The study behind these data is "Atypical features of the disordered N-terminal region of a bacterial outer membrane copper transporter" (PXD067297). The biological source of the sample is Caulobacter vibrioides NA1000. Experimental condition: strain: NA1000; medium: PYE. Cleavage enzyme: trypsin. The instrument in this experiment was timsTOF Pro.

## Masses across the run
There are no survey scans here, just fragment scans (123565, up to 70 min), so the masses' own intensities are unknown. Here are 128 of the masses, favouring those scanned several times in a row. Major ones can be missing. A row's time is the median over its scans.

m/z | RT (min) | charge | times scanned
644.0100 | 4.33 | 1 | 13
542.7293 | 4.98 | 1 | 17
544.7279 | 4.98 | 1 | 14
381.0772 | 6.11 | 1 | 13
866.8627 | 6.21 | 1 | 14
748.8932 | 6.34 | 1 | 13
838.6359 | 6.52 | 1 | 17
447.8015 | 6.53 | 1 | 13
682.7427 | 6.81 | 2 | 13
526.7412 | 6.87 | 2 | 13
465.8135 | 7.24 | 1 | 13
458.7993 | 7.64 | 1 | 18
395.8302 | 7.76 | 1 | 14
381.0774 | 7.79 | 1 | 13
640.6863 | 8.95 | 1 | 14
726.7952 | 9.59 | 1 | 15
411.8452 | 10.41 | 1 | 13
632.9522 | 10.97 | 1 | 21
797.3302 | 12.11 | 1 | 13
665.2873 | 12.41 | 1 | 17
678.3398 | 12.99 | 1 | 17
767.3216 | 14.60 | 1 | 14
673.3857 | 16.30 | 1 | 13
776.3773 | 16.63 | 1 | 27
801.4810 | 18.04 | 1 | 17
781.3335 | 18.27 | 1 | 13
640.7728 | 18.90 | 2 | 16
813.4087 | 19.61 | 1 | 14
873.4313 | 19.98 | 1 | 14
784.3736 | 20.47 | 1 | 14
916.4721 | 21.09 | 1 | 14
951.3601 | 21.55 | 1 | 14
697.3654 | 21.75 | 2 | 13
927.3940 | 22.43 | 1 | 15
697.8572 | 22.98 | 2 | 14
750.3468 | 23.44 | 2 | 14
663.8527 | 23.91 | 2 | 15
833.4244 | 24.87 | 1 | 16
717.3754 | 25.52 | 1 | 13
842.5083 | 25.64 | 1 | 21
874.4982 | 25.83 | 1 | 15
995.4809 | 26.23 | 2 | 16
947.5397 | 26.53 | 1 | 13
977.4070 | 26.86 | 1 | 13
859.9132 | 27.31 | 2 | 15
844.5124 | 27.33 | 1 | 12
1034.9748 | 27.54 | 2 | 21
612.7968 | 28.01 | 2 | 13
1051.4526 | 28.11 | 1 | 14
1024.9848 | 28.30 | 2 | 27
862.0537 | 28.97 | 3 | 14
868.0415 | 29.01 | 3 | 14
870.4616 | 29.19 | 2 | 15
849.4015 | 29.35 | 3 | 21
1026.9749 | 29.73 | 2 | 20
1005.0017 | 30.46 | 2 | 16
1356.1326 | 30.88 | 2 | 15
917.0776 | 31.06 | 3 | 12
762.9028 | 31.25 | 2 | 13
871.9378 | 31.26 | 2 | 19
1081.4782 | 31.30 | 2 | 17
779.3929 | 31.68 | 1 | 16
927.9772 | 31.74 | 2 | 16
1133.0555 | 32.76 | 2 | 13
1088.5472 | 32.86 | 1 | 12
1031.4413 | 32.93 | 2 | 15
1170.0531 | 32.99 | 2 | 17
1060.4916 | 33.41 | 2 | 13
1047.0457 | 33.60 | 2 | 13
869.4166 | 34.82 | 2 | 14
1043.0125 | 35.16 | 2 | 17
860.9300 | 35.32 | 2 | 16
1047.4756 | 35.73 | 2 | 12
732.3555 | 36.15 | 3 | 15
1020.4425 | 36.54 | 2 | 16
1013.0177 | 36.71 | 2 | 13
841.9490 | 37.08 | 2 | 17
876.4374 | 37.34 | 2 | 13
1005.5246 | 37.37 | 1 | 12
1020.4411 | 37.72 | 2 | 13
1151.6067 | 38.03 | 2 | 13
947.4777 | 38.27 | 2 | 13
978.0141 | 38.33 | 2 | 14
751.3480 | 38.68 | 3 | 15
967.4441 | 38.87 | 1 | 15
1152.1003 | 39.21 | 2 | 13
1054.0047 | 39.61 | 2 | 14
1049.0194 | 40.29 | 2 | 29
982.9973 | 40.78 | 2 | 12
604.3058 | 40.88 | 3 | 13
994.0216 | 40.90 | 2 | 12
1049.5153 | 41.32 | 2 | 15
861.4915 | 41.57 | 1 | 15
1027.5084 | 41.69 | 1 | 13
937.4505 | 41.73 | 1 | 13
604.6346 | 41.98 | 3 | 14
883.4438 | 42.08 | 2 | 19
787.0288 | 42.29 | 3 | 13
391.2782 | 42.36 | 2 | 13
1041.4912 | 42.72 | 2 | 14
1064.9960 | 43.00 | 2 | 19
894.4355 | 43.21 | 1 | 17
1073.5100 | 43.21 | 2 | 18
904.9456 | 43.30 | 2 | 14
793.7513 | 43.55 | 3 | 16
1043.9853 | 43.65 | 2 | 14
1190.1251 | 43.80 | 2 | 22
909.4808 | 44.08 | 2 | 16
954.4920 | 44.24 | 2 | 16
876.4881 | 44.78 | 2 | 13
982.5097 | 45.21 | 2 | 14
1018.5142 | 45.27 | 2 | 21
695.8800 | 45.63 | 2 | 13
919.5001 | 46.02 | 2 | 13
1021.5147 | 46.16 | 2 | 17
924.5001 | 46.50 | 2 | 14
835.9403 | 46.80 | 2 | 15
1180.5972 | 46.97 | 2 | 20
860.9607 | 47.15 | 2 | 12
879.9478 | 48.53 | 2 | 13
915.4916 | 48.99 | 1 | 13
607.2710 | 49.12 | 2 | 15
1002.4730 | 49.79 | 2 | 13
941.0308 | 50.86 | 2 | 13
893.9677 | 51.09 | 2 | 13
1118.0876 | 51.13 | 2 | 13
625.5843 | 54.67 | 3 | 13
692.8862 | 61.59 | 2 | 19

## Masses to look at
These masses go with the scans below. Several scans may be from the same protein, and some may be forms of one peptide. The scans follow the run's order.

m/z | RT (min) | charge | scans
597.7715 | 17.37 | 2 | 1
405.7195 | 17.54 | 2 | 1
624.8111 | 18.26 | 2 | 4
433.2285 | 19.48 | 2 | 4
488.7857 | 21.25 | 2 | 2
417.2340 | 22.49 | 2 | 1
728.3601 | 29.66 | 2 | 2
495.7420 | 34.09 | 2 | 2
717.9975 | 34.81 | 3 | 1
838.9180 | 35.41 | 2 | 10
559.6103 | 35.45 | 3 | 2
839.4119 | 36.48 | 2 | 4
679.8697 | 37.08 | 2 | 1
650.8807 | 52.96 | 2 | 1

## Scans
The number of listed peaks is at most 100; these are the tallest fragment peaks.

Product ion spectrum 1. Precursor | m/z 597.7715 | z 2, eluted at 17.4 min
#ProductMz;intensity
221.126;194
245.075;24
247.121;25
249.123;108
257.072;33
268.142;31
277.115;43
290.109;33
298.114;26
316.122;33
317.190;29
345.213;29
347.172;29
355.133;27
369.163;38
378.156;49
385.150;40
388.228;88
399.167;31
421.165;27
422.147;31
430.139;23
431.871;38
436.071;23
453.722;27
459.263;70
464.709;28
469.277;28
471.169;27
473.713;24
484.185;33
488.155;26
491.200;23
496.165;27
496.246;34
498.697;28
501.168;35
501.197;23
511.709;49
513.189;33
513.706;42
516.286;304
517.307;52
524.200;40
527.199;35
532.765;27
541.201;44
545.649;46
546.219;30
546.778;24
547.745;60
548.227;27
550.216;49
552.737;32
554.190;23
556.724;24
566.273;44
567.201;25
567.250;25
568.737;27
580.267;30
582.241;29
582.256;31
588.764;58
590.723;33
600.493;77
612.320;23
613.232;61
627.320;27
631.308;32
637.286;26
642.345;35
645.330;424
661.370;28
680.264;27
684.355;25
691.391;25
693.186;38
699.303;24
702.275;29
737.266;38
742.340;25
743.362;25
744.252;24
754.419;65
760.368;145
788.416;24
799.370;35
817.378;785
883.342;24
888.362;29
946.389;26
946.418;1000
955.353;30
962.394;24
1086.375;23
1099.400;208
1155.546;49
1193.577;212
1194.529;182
Interpreted peaks:
* 317.190 = y(3)
* 388.228 = y(4)
* 459.263 = y(5)
* 516.286 = y(6)
* 645.330 = y(7)
* 760.368 = y(8)
* 817.378 = y(9)
* 946.418 = y(10)
* 473.713 = y(10)++
* 249.123 = b(2)
* 550.216 = b(5)
* 627.320 = y(7)-H2O
* 742.340 = y(8)-H2O
* 799.370 = y(9)-H2O
* 464.709 = y(10)-H2O++
* 221.126 = a(2)
* 588.764 = precursor-H2O++
* 1194.529 = precursor
* 245.075 = internal-DE
* 277.115 = internal-FE
Rank 1: TFEGDEGAAAAR 99%

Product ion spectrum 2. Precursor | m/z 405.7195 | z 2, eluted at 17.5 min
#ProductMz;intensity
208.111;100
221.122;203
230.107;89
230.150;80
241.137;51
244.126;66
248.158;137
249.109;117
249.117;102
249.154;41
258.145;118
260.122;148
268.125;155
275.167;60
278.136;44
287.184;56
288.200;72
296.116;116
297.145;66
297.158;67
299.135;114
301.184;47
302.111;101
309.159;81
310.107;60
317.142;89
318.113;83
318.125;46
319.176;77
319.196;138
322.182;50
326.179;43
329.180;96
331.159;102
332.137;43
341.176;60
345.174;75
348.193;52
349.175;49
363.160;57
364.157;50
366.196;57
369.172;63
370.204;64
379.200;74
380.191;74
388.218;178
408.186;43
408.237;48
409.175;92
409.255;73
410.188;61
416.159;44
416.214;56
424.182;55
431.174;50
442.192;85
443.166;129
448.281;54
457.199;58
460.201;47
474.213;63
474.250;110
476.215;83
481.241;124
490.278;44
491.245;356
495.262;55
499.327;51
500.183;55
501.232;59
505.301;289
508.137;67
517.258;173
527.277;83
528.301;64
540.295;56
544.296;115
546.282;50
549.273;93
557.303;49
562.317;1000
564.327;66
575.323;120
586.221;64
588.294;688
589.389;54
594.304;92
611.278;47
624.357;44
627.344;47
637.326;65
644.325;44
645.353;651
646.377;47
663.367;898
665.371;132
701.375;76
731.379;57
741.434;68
Interpreted peaks:
* 248.158 = y(2)
* 319.196 = y(3)
* 505.301 = y(5)
* 562.317 = y(6)
* 663.367 = y(7)
* 230.150 = y(2)-H2O
* 301.184 = y(3)-H2O
* 388.218 = y(4)-H2O
* 645.353 = y(7)-H2O
* 244.126 = internal-GVS
* 258.145 = internal-TGV
* 260.122 = internal-SAT
* 345.174 = internal-TGVS
Rank 1: FTGVSATK 95%

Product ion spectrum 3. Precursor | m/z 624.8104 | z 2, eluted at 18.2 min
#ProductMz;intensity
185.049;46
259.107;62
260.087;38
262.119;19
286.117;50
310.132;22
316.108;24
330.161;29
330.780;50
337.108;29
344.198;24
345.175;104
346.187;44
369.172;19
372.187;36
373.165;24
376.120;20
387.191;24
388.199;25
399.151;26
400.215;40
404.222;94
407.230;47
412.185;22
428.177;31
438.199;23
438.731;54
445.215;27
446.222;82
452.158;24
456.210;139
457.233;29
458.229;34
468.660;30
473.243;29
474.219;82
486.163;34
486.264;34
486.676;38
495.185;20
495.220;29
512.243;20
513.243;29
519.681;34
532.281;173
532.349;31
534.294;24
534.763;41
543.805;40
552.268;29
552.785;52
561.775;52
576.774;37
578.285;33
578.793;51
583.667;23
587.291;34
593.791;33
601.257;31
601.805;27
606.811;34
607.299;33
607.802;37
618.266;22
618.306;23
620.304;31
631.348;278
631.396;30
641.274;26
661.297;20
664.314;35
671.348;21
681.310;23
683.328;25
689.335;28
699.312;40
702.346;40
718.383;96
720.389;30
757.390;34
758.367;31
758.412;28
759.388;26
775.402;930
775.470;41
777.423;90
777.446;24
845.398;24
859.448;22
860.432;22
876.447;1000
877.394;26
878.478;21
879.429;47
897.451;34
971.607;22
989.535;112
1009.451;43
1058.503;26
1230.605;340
Interpreted peaks:
* 404.222 = y(3)
* 532.281 = y(4)
* 631.348 = y(5)
* 718.383 = y(6)
* 775.402 = y(7)
* 876.447 = y(8)
* 438.731 = y(8)++
* 989.535 = y(9)
* 552.785 = y(10)++
* 260.087 = b(3)
* 373.165 = b(4)
* 474.219 = b(5)
* 618.266 = b(7)
* 845.398 = b(9)
* 387.191 = y(3)-NH3
* 757.390 = y(7)-H2O
* 758.367 = y(7)-NH3
* 486.264 = y(9)-H2O++
* 587.291 = y(11)-H2O++
* 456.210 = b(5)-H2O
* 345.175 = a(4)
* 446.222 = a(5)
* 372.187 = internal-GSVQ
Rank 1: GSN(deam)LTGSVQTQR 99%

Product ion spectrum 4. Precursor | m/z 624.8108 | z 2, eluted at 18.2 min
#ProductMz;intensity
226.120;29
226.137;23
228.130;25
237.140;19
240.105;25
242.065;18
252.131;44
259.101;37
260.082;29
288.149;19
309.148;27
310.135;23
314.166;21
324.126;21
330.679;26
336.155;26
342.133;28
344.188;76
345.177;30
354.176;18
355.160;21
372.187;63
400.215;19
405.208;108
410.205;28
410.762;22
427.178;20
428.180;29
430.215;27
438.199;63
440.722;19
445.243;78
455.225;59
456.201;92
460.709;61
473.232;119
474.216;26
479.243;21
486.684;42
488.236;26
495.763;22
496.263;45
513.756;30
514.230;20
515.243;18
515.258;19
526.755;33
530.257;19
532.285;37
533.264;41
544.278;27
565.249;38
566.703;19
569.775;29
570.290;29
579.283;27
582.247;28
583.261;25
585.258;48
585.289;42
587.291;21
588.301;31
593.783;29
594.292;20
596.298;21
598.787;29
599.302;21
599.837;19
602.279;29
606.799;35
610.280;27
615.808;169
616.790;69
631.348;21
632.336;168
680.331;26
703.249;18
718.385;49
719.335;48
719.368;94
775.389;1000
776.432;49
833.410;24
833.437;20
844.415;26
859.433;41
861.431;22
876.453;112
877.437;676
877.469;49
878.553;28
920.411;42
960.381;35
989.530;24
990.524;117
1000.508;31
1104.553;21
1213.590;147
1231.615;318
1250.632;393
Interpreted peaks:
* 405.208 = y(3)
* 533.264 = y(4)
* 632.336 = y(5)
* 719.368 = y(6)
* 877.437 = y(8)
* 990.524 = y(9)
* 495.763 = y(9)++
* 1104.553 = y(10)
* 596.298 = y(11)++
* 259.101 = b(3)
* 372.187 = b(4)
* 473.232 = b(5)
* 530.257 = b(6)
* 844.415 = b(9)
* 515.258 = y(4)-H2O
* 859.433 = y(8)-H2O
* 430.215 = y(8)-H2O++
* 544.278 = y(10)-NH3++
* 587.291 = y(11)-H2O++
* 354.176 = b(4)-H2O
* 355.160 = b(4)-NH3
* 455.225 = b(5)-H2O
* 456.201 = b(5)-NH3
* 445.243 = a(5)
* 615.808 = precursor-H2O++
* 345.177 = internal-TGSV
Rank 1: GSNLTGSVQTQ(deam)R 95%

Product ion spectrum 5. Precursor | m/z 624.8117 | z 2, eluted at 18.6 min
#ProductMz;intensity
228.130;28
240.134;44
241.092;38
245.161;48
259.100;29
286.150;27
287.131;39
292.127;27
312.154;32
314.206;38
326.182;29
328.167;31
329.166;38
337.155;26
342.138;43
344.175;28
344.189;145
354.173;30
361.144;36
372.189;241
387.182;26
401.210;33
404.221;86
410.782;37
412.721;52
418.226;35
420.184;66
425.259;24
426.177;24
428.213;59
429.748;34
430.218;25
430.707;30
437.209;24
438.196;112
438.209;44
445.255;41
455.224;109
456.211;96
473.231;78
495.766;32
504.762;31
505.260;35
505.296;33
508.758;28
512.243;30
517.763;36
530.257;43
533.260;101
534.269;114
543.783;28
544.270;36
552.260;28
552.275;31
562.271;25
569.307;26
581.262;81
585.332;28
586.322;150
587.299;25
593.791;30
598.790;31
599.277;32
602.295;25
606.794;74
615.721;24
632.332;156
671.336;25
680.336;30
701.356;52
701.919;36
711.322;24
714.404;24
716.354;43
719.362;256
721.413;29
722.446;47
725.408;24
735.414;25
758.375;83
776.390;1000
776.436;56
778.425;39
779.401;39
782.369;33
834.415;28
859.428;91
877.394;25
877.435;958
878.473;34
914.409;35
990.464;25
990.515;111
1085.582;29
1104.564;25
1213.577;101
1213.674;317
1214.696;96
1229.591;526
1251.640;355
The same precursor as scan 4 and at about the same time. A modification may sit on another residue here, which would move the fragments between the two sites. The peaks in common include scan 4's b(6), y(4), y(5), y(6), y(8), y(9), y(9)++ and y(10).
Interpreted peaks:
* 404.221 = y(3)
* 533.260 = y(4)
* 632.332 = y(5)
* 719.362 = y(6)
* 776.390 = y(7)
* 877.435 = y(8)
* 990.515 = y(9)
* 495.766 = y(9)++
* 1104.564 = y(10)
* 259.100 = b(3)
* 372.189 = b(4)
* 473.231 = b(5)
* 530.257 = b(6)
* 716.354 = b(8)
* 286.150 = y(2)-NH3
* 701.356 = y(6)-H2O
* 758.375 = y(7)-H2O
* 859.428 = y(8)-H2O
* 430.218 = y(8)-H2O++
* 430.707 = y(8)-NH3++
* 543.783 = y(10)-H2O++
* 544.270 = y(10)-NH3++
* 587.299 = y(11)-H2O++
* 241.092 = b(3)-H2O
* 354.173 = b(4)-H2O
* 455.224 = b(5)-H2O
* 456.211 = b(5)-NH3
* 512.243 = b(6)-H2O
* 599.277 = b(7)-H2O
* 344.189 = a(4)
Rank 1: GSNLTGSVQ(deam)TQR 95%

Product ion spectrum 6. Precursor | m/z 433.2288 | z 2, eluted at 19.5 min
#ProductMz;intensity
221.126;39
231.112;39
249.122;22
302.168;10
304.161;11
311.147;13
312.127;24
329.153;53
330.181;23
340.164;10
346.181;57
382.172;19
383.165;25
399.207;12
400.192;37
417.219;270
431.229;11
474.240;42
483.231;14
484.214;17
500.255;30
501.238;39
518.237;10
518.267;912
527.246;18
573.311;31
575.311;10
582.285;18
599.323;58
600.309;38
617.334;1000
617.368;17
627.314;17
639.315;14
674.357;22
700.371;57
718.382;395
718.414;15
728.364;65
Interpreted peaks:
* 346.181 = y(3)
* 417.219 = y(4)
* 518.267 = y(5)
* 617.334 = y(6)
* 718.382 = y(7)
* 249.122 = b(2)
* 329.153 = y(3)-NH3
* 399.207 = y(4)-H2O
* 400.192 = y(4)-NH3
* 500.255 = y(5)-H2O
* 501.238 = y(5)-NH3
* 599.323 = y(6)-H2O
* 600.309 = y(6)-NH3
* 700.371 = y(7)-H2O
* 231.112 = b(2)-H2O
* 330.181 = b(3)-H2O
* 431.229 = b(4)-H2O
* 221.126 = a(2)
* 302.168 = internal-TVT
Rank 1: FTVTANGR 99%

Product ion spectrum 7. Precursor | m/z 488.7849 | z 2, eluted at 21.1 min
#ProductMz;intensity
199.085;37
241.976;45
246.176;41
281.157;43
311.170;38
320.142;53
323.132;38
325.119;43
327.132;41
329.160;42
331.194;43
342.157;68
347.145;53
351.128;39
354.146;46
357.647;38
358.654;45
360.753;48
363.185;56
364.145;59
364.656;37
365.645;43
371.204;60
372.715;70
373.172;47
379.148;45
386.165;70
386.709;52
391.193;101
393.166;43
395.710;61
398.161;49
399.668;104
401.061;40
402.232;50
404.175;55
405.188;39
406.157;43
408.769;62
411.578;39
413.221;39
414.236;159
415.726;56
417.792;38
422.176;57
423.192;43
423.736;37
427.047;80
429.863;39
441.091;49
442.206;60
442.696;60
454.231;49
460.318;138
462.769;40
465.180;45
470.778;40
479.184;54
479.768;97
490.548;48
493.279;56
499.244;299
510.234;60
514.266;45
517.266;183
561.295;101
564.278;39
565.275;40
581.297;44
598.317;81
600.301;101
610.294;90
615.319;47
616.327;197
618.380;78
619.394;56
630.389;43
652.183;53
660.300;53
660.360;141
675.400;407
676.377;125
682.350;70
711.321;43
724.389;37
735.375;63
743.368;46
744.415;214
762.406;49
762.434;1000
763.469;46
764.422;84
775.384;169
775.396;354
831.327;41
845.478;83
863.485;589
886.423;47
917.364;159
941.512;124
Interpreted peaks:
* 246.176 = y(2)
* 460.318 = y(4)
* 618.380 = y(6)
* 675.400 = y(7)
* 762.434 = y(8)
* 863.485 = y(9)
* 517.266 = b(6)
* 744.415 = y(8)-H2O
* 372.715 = y(8)-H2O++
* 845.478 = y(9)-H2O
* 423.736 = y(9)-NH3++
* 499.244 = b(6)-H2O
* 600.301 = b(7)-H2O
Rank 1: LTSGSATLVK 99%

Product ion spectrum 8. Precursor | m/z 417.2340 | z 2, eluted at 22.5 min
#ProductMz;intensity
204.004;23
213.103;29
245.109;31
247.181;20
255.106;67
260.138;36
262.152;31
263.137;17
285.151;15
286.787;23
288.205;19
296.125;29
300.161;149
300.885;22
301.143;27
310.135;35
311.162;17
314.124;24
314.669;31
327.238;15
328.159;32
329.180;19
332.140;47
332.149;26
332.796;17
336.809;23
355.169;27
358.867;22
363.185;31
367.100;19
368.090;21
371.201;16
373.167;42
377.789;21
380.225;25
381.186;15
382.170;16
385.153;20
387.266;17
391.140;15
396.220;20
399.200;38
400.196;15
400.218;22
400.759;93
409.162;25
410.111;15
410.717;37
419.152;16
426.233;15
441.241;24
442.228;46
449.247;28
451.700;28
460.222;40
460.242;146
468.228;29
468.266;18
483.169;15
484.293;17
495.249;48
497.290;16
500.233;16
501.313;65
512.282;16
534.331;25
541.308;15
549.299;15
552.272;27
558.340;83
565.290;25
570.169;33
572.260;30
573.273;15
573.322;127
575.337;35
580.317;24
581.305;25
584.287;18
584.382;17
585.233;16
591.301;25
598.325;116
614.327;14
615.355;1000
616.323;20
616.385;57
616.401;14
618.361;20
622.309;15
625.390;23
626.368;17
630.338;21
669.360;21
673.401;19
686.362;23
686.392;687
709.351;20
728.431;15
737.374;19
Interpreted peaks:
* 288.205 = y(2)
* 387.266 = y(3)
* 501.313 = y(4)
* 558.340 = y(5)
* 615.355 = y(6)
* 686.392 = y(7)
* 484.293 = y(4)-NH3
* 541.308 = y(5)-NH3
* 598.325 = y(6)-NH3
* 669.360 = y(7)-NH3
* 328.159 = internal-GGNV
Rank 1: FAGGNVIR 99%

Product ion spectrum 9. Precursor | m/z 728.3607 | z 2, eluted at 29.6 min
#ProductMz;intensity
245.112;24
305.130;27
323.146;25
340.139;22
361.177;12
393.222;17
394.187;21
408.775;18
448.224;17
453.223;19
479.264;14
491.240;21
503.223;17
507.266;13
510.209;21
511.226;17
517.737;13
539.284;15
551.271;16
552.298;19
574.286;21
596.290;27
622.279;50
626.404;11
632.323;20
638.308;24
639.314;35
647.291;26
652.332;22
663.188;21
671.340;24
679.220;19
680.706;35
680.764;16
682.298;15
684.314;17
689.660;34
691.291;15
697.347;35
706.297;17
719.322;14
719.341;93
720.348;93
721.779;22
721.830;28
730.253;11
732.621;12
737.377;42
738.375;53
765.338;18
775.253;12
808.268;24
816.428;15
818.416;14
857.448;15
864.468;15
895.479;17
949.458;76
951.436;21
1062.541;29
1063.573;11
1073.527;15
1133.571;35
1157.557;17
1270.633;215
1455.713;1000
Interpreted peaks:
* 361.177 = y(3)
* 719.341 = y(7)
* 818.416 = y(8)
* 949.458 = y(9)
* 1062.541 = y(10)
* 1133.571 = y(11)
* 1270.633 = y(12)
* 671.340 = y(13)++
* 323.146 = b(3)
* 394.187 = b(4)
* 507.266 = b(5)
* 638.308 = b(6)
* 737.377 = b(7)
* 720.348 = b(7)-NH3
* 816.428 = b(8)-H2O
* 1455.713 = precursor
* 393.222 = internal-AHAI
Rank 1: NAHAIMVPGGFGER 99%

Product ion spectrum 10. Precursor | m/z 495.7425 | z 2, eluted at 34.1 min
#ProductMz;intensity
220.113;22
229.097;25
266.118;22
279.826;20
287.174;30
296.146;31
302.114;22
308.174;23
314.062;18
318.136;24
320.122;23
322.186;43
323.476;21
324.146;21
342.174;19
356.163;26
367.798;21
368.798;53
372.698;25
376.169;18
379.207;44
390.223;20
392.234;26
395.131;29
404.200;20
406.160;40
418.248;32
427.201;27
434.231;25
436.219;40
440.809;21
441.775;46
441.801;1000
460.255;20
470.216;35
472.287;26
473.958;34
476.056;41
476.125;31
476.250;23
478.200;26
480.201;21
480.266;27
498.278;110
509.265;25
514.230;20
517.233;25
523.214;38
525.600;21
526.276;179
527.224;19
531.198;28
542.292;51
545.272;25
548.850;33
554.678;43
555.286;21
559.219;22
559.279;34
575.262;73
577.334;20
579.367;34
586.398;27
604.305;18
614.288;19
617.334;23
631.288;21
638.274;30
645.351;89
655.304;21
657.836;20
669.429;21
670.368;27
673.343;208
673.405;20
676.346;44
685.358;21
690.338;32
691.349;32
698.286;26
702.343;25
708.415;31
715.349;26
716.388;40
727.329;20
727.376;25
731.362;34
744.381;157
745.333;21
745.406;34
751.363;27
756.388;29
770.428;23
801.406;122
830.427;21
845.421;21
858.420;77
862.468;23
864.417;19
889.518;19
Interpreted peaks:
* 318.136 = y(4)
* 322.186 = b(3)
* 379.207 = b(4)
* 526.276 = b(5)
* 673.343 = b(6)
* 744.381 = b(7)
* 372.698 = b(7)++
* 801.406 = b(8)
* 858.420 = b(9)
* 498.278 = a(5)
* 645.351 = a(6)
* 716.388 = a(7)
* 830.427 = a(9)
Rank 1: HALGFFAGGN 99%

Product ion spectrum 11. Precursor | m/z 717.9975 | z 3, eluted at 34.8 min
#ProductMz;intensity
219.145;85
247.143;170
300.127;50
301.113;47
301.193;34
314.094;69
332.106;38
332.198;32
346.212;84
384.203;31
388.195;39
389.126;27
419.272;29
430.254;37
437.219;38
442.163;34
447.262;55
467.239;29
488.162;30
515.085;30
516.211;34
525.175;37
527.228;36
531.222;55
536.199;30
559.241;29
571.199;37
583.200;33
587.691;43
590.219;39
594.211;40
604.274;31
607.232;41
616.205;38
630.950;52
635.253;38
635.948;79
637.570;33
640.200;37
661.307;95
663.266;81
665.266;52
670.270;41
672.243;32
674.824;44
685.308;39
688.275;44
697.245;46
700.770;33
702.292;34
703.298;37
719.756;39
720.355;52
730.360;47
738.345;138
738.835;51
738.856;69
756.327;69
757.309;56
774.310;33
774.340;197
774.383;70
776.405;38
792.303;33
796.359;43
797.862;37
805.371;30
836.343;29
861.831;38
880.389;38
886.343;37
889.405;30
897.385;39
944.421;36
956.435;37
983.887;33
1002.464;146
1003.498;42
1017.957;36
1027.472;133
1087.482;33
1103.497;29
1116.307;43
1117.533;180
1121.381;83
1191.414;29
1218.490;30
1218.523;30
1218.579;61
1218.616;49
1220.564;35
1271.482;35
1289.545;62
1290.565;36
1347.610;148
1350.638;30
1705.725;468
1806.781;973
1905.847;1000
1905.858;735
Interpreted peaks:
* 604.274 = y(4)
* 661.307 = y(5)
* 774.383 = y(6)
* 889.405 = y(7)
* 1117.533 = y(9)
* 1218.579 = y(10)
* 1347.610 = y(11)
* 738.345 = y(13)++
* 1705.725 = y(15)
* 1806.781 = y(16)
* 1905.847 = y(17)
* 635.948 = y(17)+++
* 247.143 = b(2)
* 346.212 = b(3)
* 447.262 = b(4)
* 805.371 = b(8)
* 944.421 = y(17)-H2O++
* 1017.957 = y(18)-H2O++
* 332.106 = internal-TDD
Rank 1: VFVTDDGAETDLDLGHYER 99%

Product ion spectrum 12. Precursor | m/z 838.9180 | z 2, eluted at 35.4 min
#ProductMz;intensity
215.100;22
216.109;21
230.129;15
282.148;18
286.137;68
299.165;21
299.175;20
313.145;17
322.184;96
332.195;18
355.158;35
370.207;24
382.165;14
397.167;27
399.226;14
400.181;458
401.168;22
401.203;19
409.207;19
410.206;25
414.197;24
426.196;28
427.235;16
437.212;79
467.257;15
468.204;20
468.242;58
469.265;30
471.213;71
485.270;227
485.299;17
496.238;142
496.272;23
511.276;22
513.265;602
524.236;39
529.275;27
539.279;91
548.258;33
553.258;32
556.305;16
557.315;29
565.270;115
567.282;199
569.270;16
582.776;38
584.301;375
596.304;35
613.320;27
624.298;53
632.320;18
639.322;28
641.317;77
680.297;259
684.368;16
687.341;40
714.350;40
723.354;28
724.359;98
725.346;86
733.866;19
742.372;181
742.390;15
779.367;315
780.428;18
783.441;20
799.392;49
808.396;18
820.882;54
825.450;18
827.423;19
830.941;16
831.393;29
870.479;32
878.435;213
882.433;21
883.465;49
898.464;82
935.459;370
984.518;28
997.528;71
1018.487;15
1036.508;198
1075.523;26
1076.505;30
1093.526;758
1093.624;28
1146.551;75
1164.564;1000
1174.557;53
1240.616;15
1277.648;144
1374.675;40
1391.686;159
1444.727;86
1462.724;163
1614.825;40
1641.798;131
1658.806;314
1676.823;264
Interpreted peaks:
* 322.184 = y(2)
* 437.212 = y(3)
* 565.270 = y(4)
* 680.297 = y(5)
* 779.367 = y(6)
* 878.435 = y(7)
* 935.459 = y(8)
* 1036.508 = y(9)
* 1093.526 = y(10)
* 1164.564 = y(11)
* 582.776 = y(11)++
* 1277.648 = y(12)
* 639.322 = y(12)++
* 1391.686 = y(13)
* 1462.724 = y(14)
* 215.100 = b(2)
* 286.137 = b(3)
* 400.181 = b(4)
* 513.265 = b(5)
* 584.301 = b(6)
* 641.317 = b(7)
* 742.372 = b(8)
* 799.392 = b(9)
* 898.464 = b(10)
* 997.528 = b(11)
* 1240.616 = b(13)
* 1018.487 = y(9)-H2O
* 1075.523 = y(10)-H2O
* 1076.505 = y(10)-NH3
* 1146.551 = y(11)-H2O
* 1374.675 = y(13)-NH3
* 687.341 = y(13)-H2O++
* 1444.727 = y(14)-H2O
* 723.354 = y(14)-NH3++
* 382.165 = b(4)-H2O
* 496.238 = b(5)-NH3
* 567.282 = b(6)-NH3
* 624.298 = b(7)-NH3
* 724.359 = b(8)-H2O
* 725.346 = b(8)-NH3
* 485.270 = a(5)
* 556.305 = a(6)
* 1676.823 = precursor
* 370.207 = internal-ANIA
Rank 1: DVANIAGTGVVDQDFR 99%

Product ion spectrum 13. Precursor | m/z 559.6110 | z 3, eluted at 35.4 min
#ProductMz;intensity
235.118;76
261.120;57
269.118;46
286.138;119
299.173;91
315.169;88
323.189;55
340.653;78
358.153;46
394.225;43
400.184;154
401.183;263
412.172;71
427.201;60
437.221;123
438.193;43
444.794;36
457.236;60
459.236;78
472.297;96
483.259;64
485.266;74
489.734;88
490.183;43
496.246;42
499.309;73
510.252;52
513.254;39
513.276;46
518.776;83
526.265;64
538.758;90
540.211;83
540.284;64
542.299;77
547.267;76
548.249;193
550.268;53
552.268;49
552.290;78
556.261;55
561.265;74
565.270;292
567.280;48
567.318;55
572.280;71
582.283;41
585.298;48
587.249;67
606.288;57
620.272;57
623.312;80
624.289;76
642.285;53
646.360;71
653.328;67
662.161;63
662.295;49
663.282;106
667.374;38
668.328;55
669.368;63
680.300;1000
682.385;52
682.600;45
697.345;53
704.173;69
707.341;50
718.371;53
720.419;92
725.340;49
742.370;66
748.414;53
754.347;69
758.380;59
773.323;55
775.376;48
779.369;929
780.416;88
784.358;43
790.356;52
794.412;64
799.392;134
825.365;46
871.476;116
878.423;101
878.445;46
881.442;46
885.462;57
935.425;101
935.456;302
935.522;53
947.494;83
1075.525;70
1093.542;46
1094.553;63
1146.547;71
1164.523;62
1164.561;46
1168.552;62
The same neutral mass as scan 12, at another charge and at about the same time. Recurring here: that scan's y(3), y(4), y(5), y(6), y(7), y(8), y(10) and y(11).
Interpreted peaks:
* 437.221 = y(3)
* 565.270 = y(4)
* 680.300 = y(5)
* 340.653 = y(5)++
* 779.369 = y(6)
* 878.445 = y(7)
* 935.456 = y(8)
* 1093.542 = y(10)
* 547.267 = y(10)++
* 1164.561 = y(11)
* 286.138 = b(3)
* 400.184 = b(4)
* 513.276 = b(5)
* 742.370 = b(8)
* 799.392 = b(9)
* 548.249 = y(4)-NH3
* 662.295 = y(5)-H2O
* 663.282 = y(5)-NH3
* 459.236 = y(8)-H2O++
* 510.252 = y(9)-NH3++
* 1075.525 = y(10)-H2O
* 538.758 = y(10)-NH3++
* 1146.547 = y(11)-H2O
* 496.246 = b(5)-NH3
* 567.280 = b(6)-NH3
* 623.312 = b(7)-H2O
* 624.289 = b(7)-NH3
* 725.340 = b(8)-NH3
* 881.442 = b(10)-NH3
* 1094.553 = b(12)-H2O
* 299.173 = internal-ANI
* 315.169 = internal-GTGV
Rank 1: DVANIAGTGVVDQDFR 99%

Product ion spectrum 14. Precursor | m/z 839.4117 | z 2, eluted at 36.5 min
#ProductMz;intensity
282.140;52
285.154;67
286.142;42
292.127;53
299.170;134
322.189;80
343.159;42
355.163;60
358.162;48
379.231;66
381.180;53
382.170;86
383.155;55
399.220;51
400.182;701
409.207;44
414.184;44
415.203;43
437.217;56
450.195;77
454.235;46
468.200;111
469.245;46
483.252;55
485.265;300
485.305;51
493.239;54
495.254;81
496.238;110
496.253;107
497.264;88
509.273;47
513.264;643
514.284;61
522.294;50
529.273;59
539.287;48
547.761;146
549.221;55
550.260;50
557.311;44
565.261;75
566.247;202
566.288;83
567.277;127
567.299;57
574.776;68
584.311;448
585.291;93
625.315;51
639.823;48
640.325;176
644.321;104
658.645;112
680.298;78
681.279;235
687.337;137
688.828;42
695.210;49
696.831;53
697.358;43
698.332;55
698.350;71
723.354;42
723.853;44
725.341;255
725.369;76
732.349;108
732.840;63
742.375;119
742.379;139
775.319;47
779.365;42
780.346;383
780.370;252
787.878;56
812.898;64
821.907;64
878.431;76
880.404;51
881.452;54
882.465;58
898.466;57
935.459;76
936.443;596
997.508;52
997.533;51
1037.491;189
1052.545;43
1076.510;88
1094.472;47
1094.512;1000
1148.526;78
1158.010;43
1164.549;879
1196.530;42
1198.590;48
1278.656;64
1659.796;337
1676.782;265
Compared with scan 12, the neutral mass is about 0.99 Da heavier. The peaks in common include scan 12's b(4), b(5), b(6), b(8), b(10), b(11), y(2) and y(3). Shifted by that mass: that scan's y(4) to 566.247, y(5) to 681.279, y(6) to 780.346, y(8) to 936.443, y(9) to 1037.491.
Interpreted peaks:
* 322.189 = y(2)
* 437.217 = y(3)
* 566.247 = y(4)
* 681.279 = y(5)
* 780.346 = y(6)
* 936.443 = y(8)
* 1037.491 = y(9)
* 1094.512 = y(10)
* 547.761 = y(10)++
* 1278.656 = y(12)
* 639.823 = y(12)++
* 696.831 = y(13)++
* 732.349 = y(14)++
* 286.142 = b(3)
* 400.182 = b(4)
* 513.264 = b(5)
* 584.311 = b(6)
* 742.375 = b(8)
* 898.466 = b(10)
* 997.533 = b(11)
* 549.221 = y(4)-NH3
* 1076.510 = y(10)-H2O
* 1148.526 = y(11)-NH3
* 574.776 = y(11)-NH3++
* 723.354 = y(14)-H2O++
* 723.853 = y(14)-NH3++
* 382.170 = b(4)-H2O
* 383.155 = b(4)-NH3
* 495.254 = b(5)-H2O
* 496.238 = b(5)-NH3
* 566.288 = b(6)-H2O
* 567.277 = b(6)-NH3
* 725.341 = b(8)-NH3
* 881.452 = b(10)-NH3
* 285.154 = internal-VAN
* 299.170 = internal-ANI
Rank 1: DVANIAGTGVVDQ(deam)DFR 95%

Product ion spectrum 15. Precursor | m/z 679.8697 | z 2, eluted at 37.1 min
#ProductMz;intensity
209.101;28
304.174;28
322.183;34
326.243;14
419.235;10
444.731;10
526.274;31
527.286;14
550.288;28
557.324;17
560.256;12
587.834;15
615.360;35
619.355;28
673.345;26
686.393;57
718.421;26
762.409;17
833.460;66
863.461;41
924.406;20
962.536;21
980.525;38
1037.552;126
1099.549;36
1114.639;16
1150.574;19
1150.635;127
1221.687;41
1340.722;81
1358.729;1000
Against scan 10, this peptide measures about 368.25 Da heavier. Recurring here: scan 10's b(3), b(5) and b(6). Shifted by that mass: scan 10's y(4) to 686.393 (y(7) here).
Interpreted peaks:
* 615.360 = y(6)
* 686.393 = y(7)
* 833.460 = y(8)
* 980.525 = y(9)
* 1037.552 = y(10)
* 1150.635 = y(11)
* 1221.687 = y(12)
* 209.101 = b(2)
* 322.183 = b(3)
* 526.274 = b(5)
* 673.345 = b(6)
* 304.174 = b(3)-H2O
* 1358.729 = precursor
Rank 1: HALGFFAGGNVIR 99%

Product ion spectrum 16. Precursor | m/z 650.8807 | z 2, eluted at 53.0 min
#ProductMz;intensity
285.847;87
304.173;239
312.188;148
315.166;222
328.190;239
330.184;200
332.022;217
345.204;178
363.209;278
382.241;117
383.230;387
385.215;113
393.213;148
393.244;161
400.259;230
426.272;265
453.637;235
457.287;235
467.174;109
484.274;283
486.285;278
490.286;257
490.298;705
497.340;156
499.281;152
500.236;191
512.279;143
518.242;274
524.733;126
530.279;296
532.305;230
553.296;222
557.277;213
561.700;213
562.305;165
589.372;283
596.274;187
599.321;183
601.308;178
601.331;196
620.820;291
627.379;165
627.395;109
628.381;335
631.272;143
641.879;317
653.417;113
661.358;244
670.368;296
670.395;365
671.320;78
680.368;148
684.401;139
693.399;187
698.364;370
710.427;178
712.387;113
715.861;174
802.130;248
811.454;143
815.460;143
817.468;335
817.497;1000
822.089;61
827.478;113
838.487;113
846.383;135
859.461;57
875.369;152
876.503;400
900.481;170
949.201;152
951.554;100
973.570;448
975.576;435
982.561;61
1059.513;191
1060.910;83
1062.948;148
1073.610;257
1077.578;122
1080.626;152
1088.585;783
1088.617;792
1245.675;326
Interpreted peaks:
* 393.244 = y(3)
* 490.298 = y(4)
* 589.372 = y(5)
* 817.468 = y(7)
* 973.570 = y(9)
* 1088.585 = y(10)
* 328.190 = b(3)
* 385.215 = b(4)
* 484.274 = b(5)
* 712.387 = b(7)
* 811.454 = b(8)
* 641.879 = precursor-H2O++
Rank 1: VLDGVDLVPFVK 99%

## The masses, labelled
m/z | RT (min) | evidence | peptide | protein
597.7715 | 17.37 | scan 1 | TFEGDEGAAAAR | pyrG
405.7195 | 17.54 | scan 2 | FTGVSATK | pyrG
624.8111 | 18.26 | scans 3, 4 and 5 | GSN(deam)LTGSVQTQR | Beta-barrel porin type 2 (A0A0H3C3X1)
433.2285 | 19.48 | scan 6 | FTVTANGR | Beta-barrel porin type 2 (A0A0H3C3X1)
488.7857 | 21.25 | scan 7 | LTSGSATLVK | Beta-barrel porin type 2 (A0A0H3C3X1)
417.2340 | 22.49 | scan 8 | FAGGNVIR | Beta-barrel porin type 2 (A0A0H3C3X1)
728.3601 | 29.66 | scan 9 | NAHAIMVPGGFGER | pyrG
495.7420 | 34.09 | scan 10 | HALGFFAGGN | Beta-barrel porin type 2 (A0A0H3C3X1)
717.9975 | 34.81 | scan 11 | VFVTDDGAETDLDLGHYER | pyrG
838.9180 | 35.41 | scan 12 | DVANIAGTGVVDQDFR | Beta-barrel porin type 2 (A0A0H3C3X1)
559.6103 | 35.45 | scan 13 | DVANIAGTGVVDQDFR | Beta-barrel porin type 2 (A0A0H3C3X1)
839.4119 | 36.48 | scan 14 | DVANIAGTGVVDQ(deam)DFR | Beta-barrel porin type 2 (A0A0H3C3X1)
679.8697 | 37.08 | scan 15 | HALGFFAGGNVIR | Beta-barrel porin type 2 (A0A0H3C3X1)
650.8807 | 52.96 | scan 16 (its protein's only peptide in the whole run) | VLDGVDLVPFVK | Arylsulfatase family protein (A0A0H3C7G1) (rests on one peptide)

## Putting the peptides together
- Scans 1, 2, 9 and 11: 4 peptides of CTP synthase (pyrG, B8GW64). These scans cover residues 59-85, 338-349 and 352-365 of its 550 residues.
- Scans 3, 4, 5, 6, 7, 8, 10, 12, 13, 14 and 15: 7 peptides of Beta-barrel porin type 2 (CCNA_00162, A0A0H3C3X1). These scans cover residues 100-112, 124-131, 137-148, 170-179 and 199-214 of its 422 residues.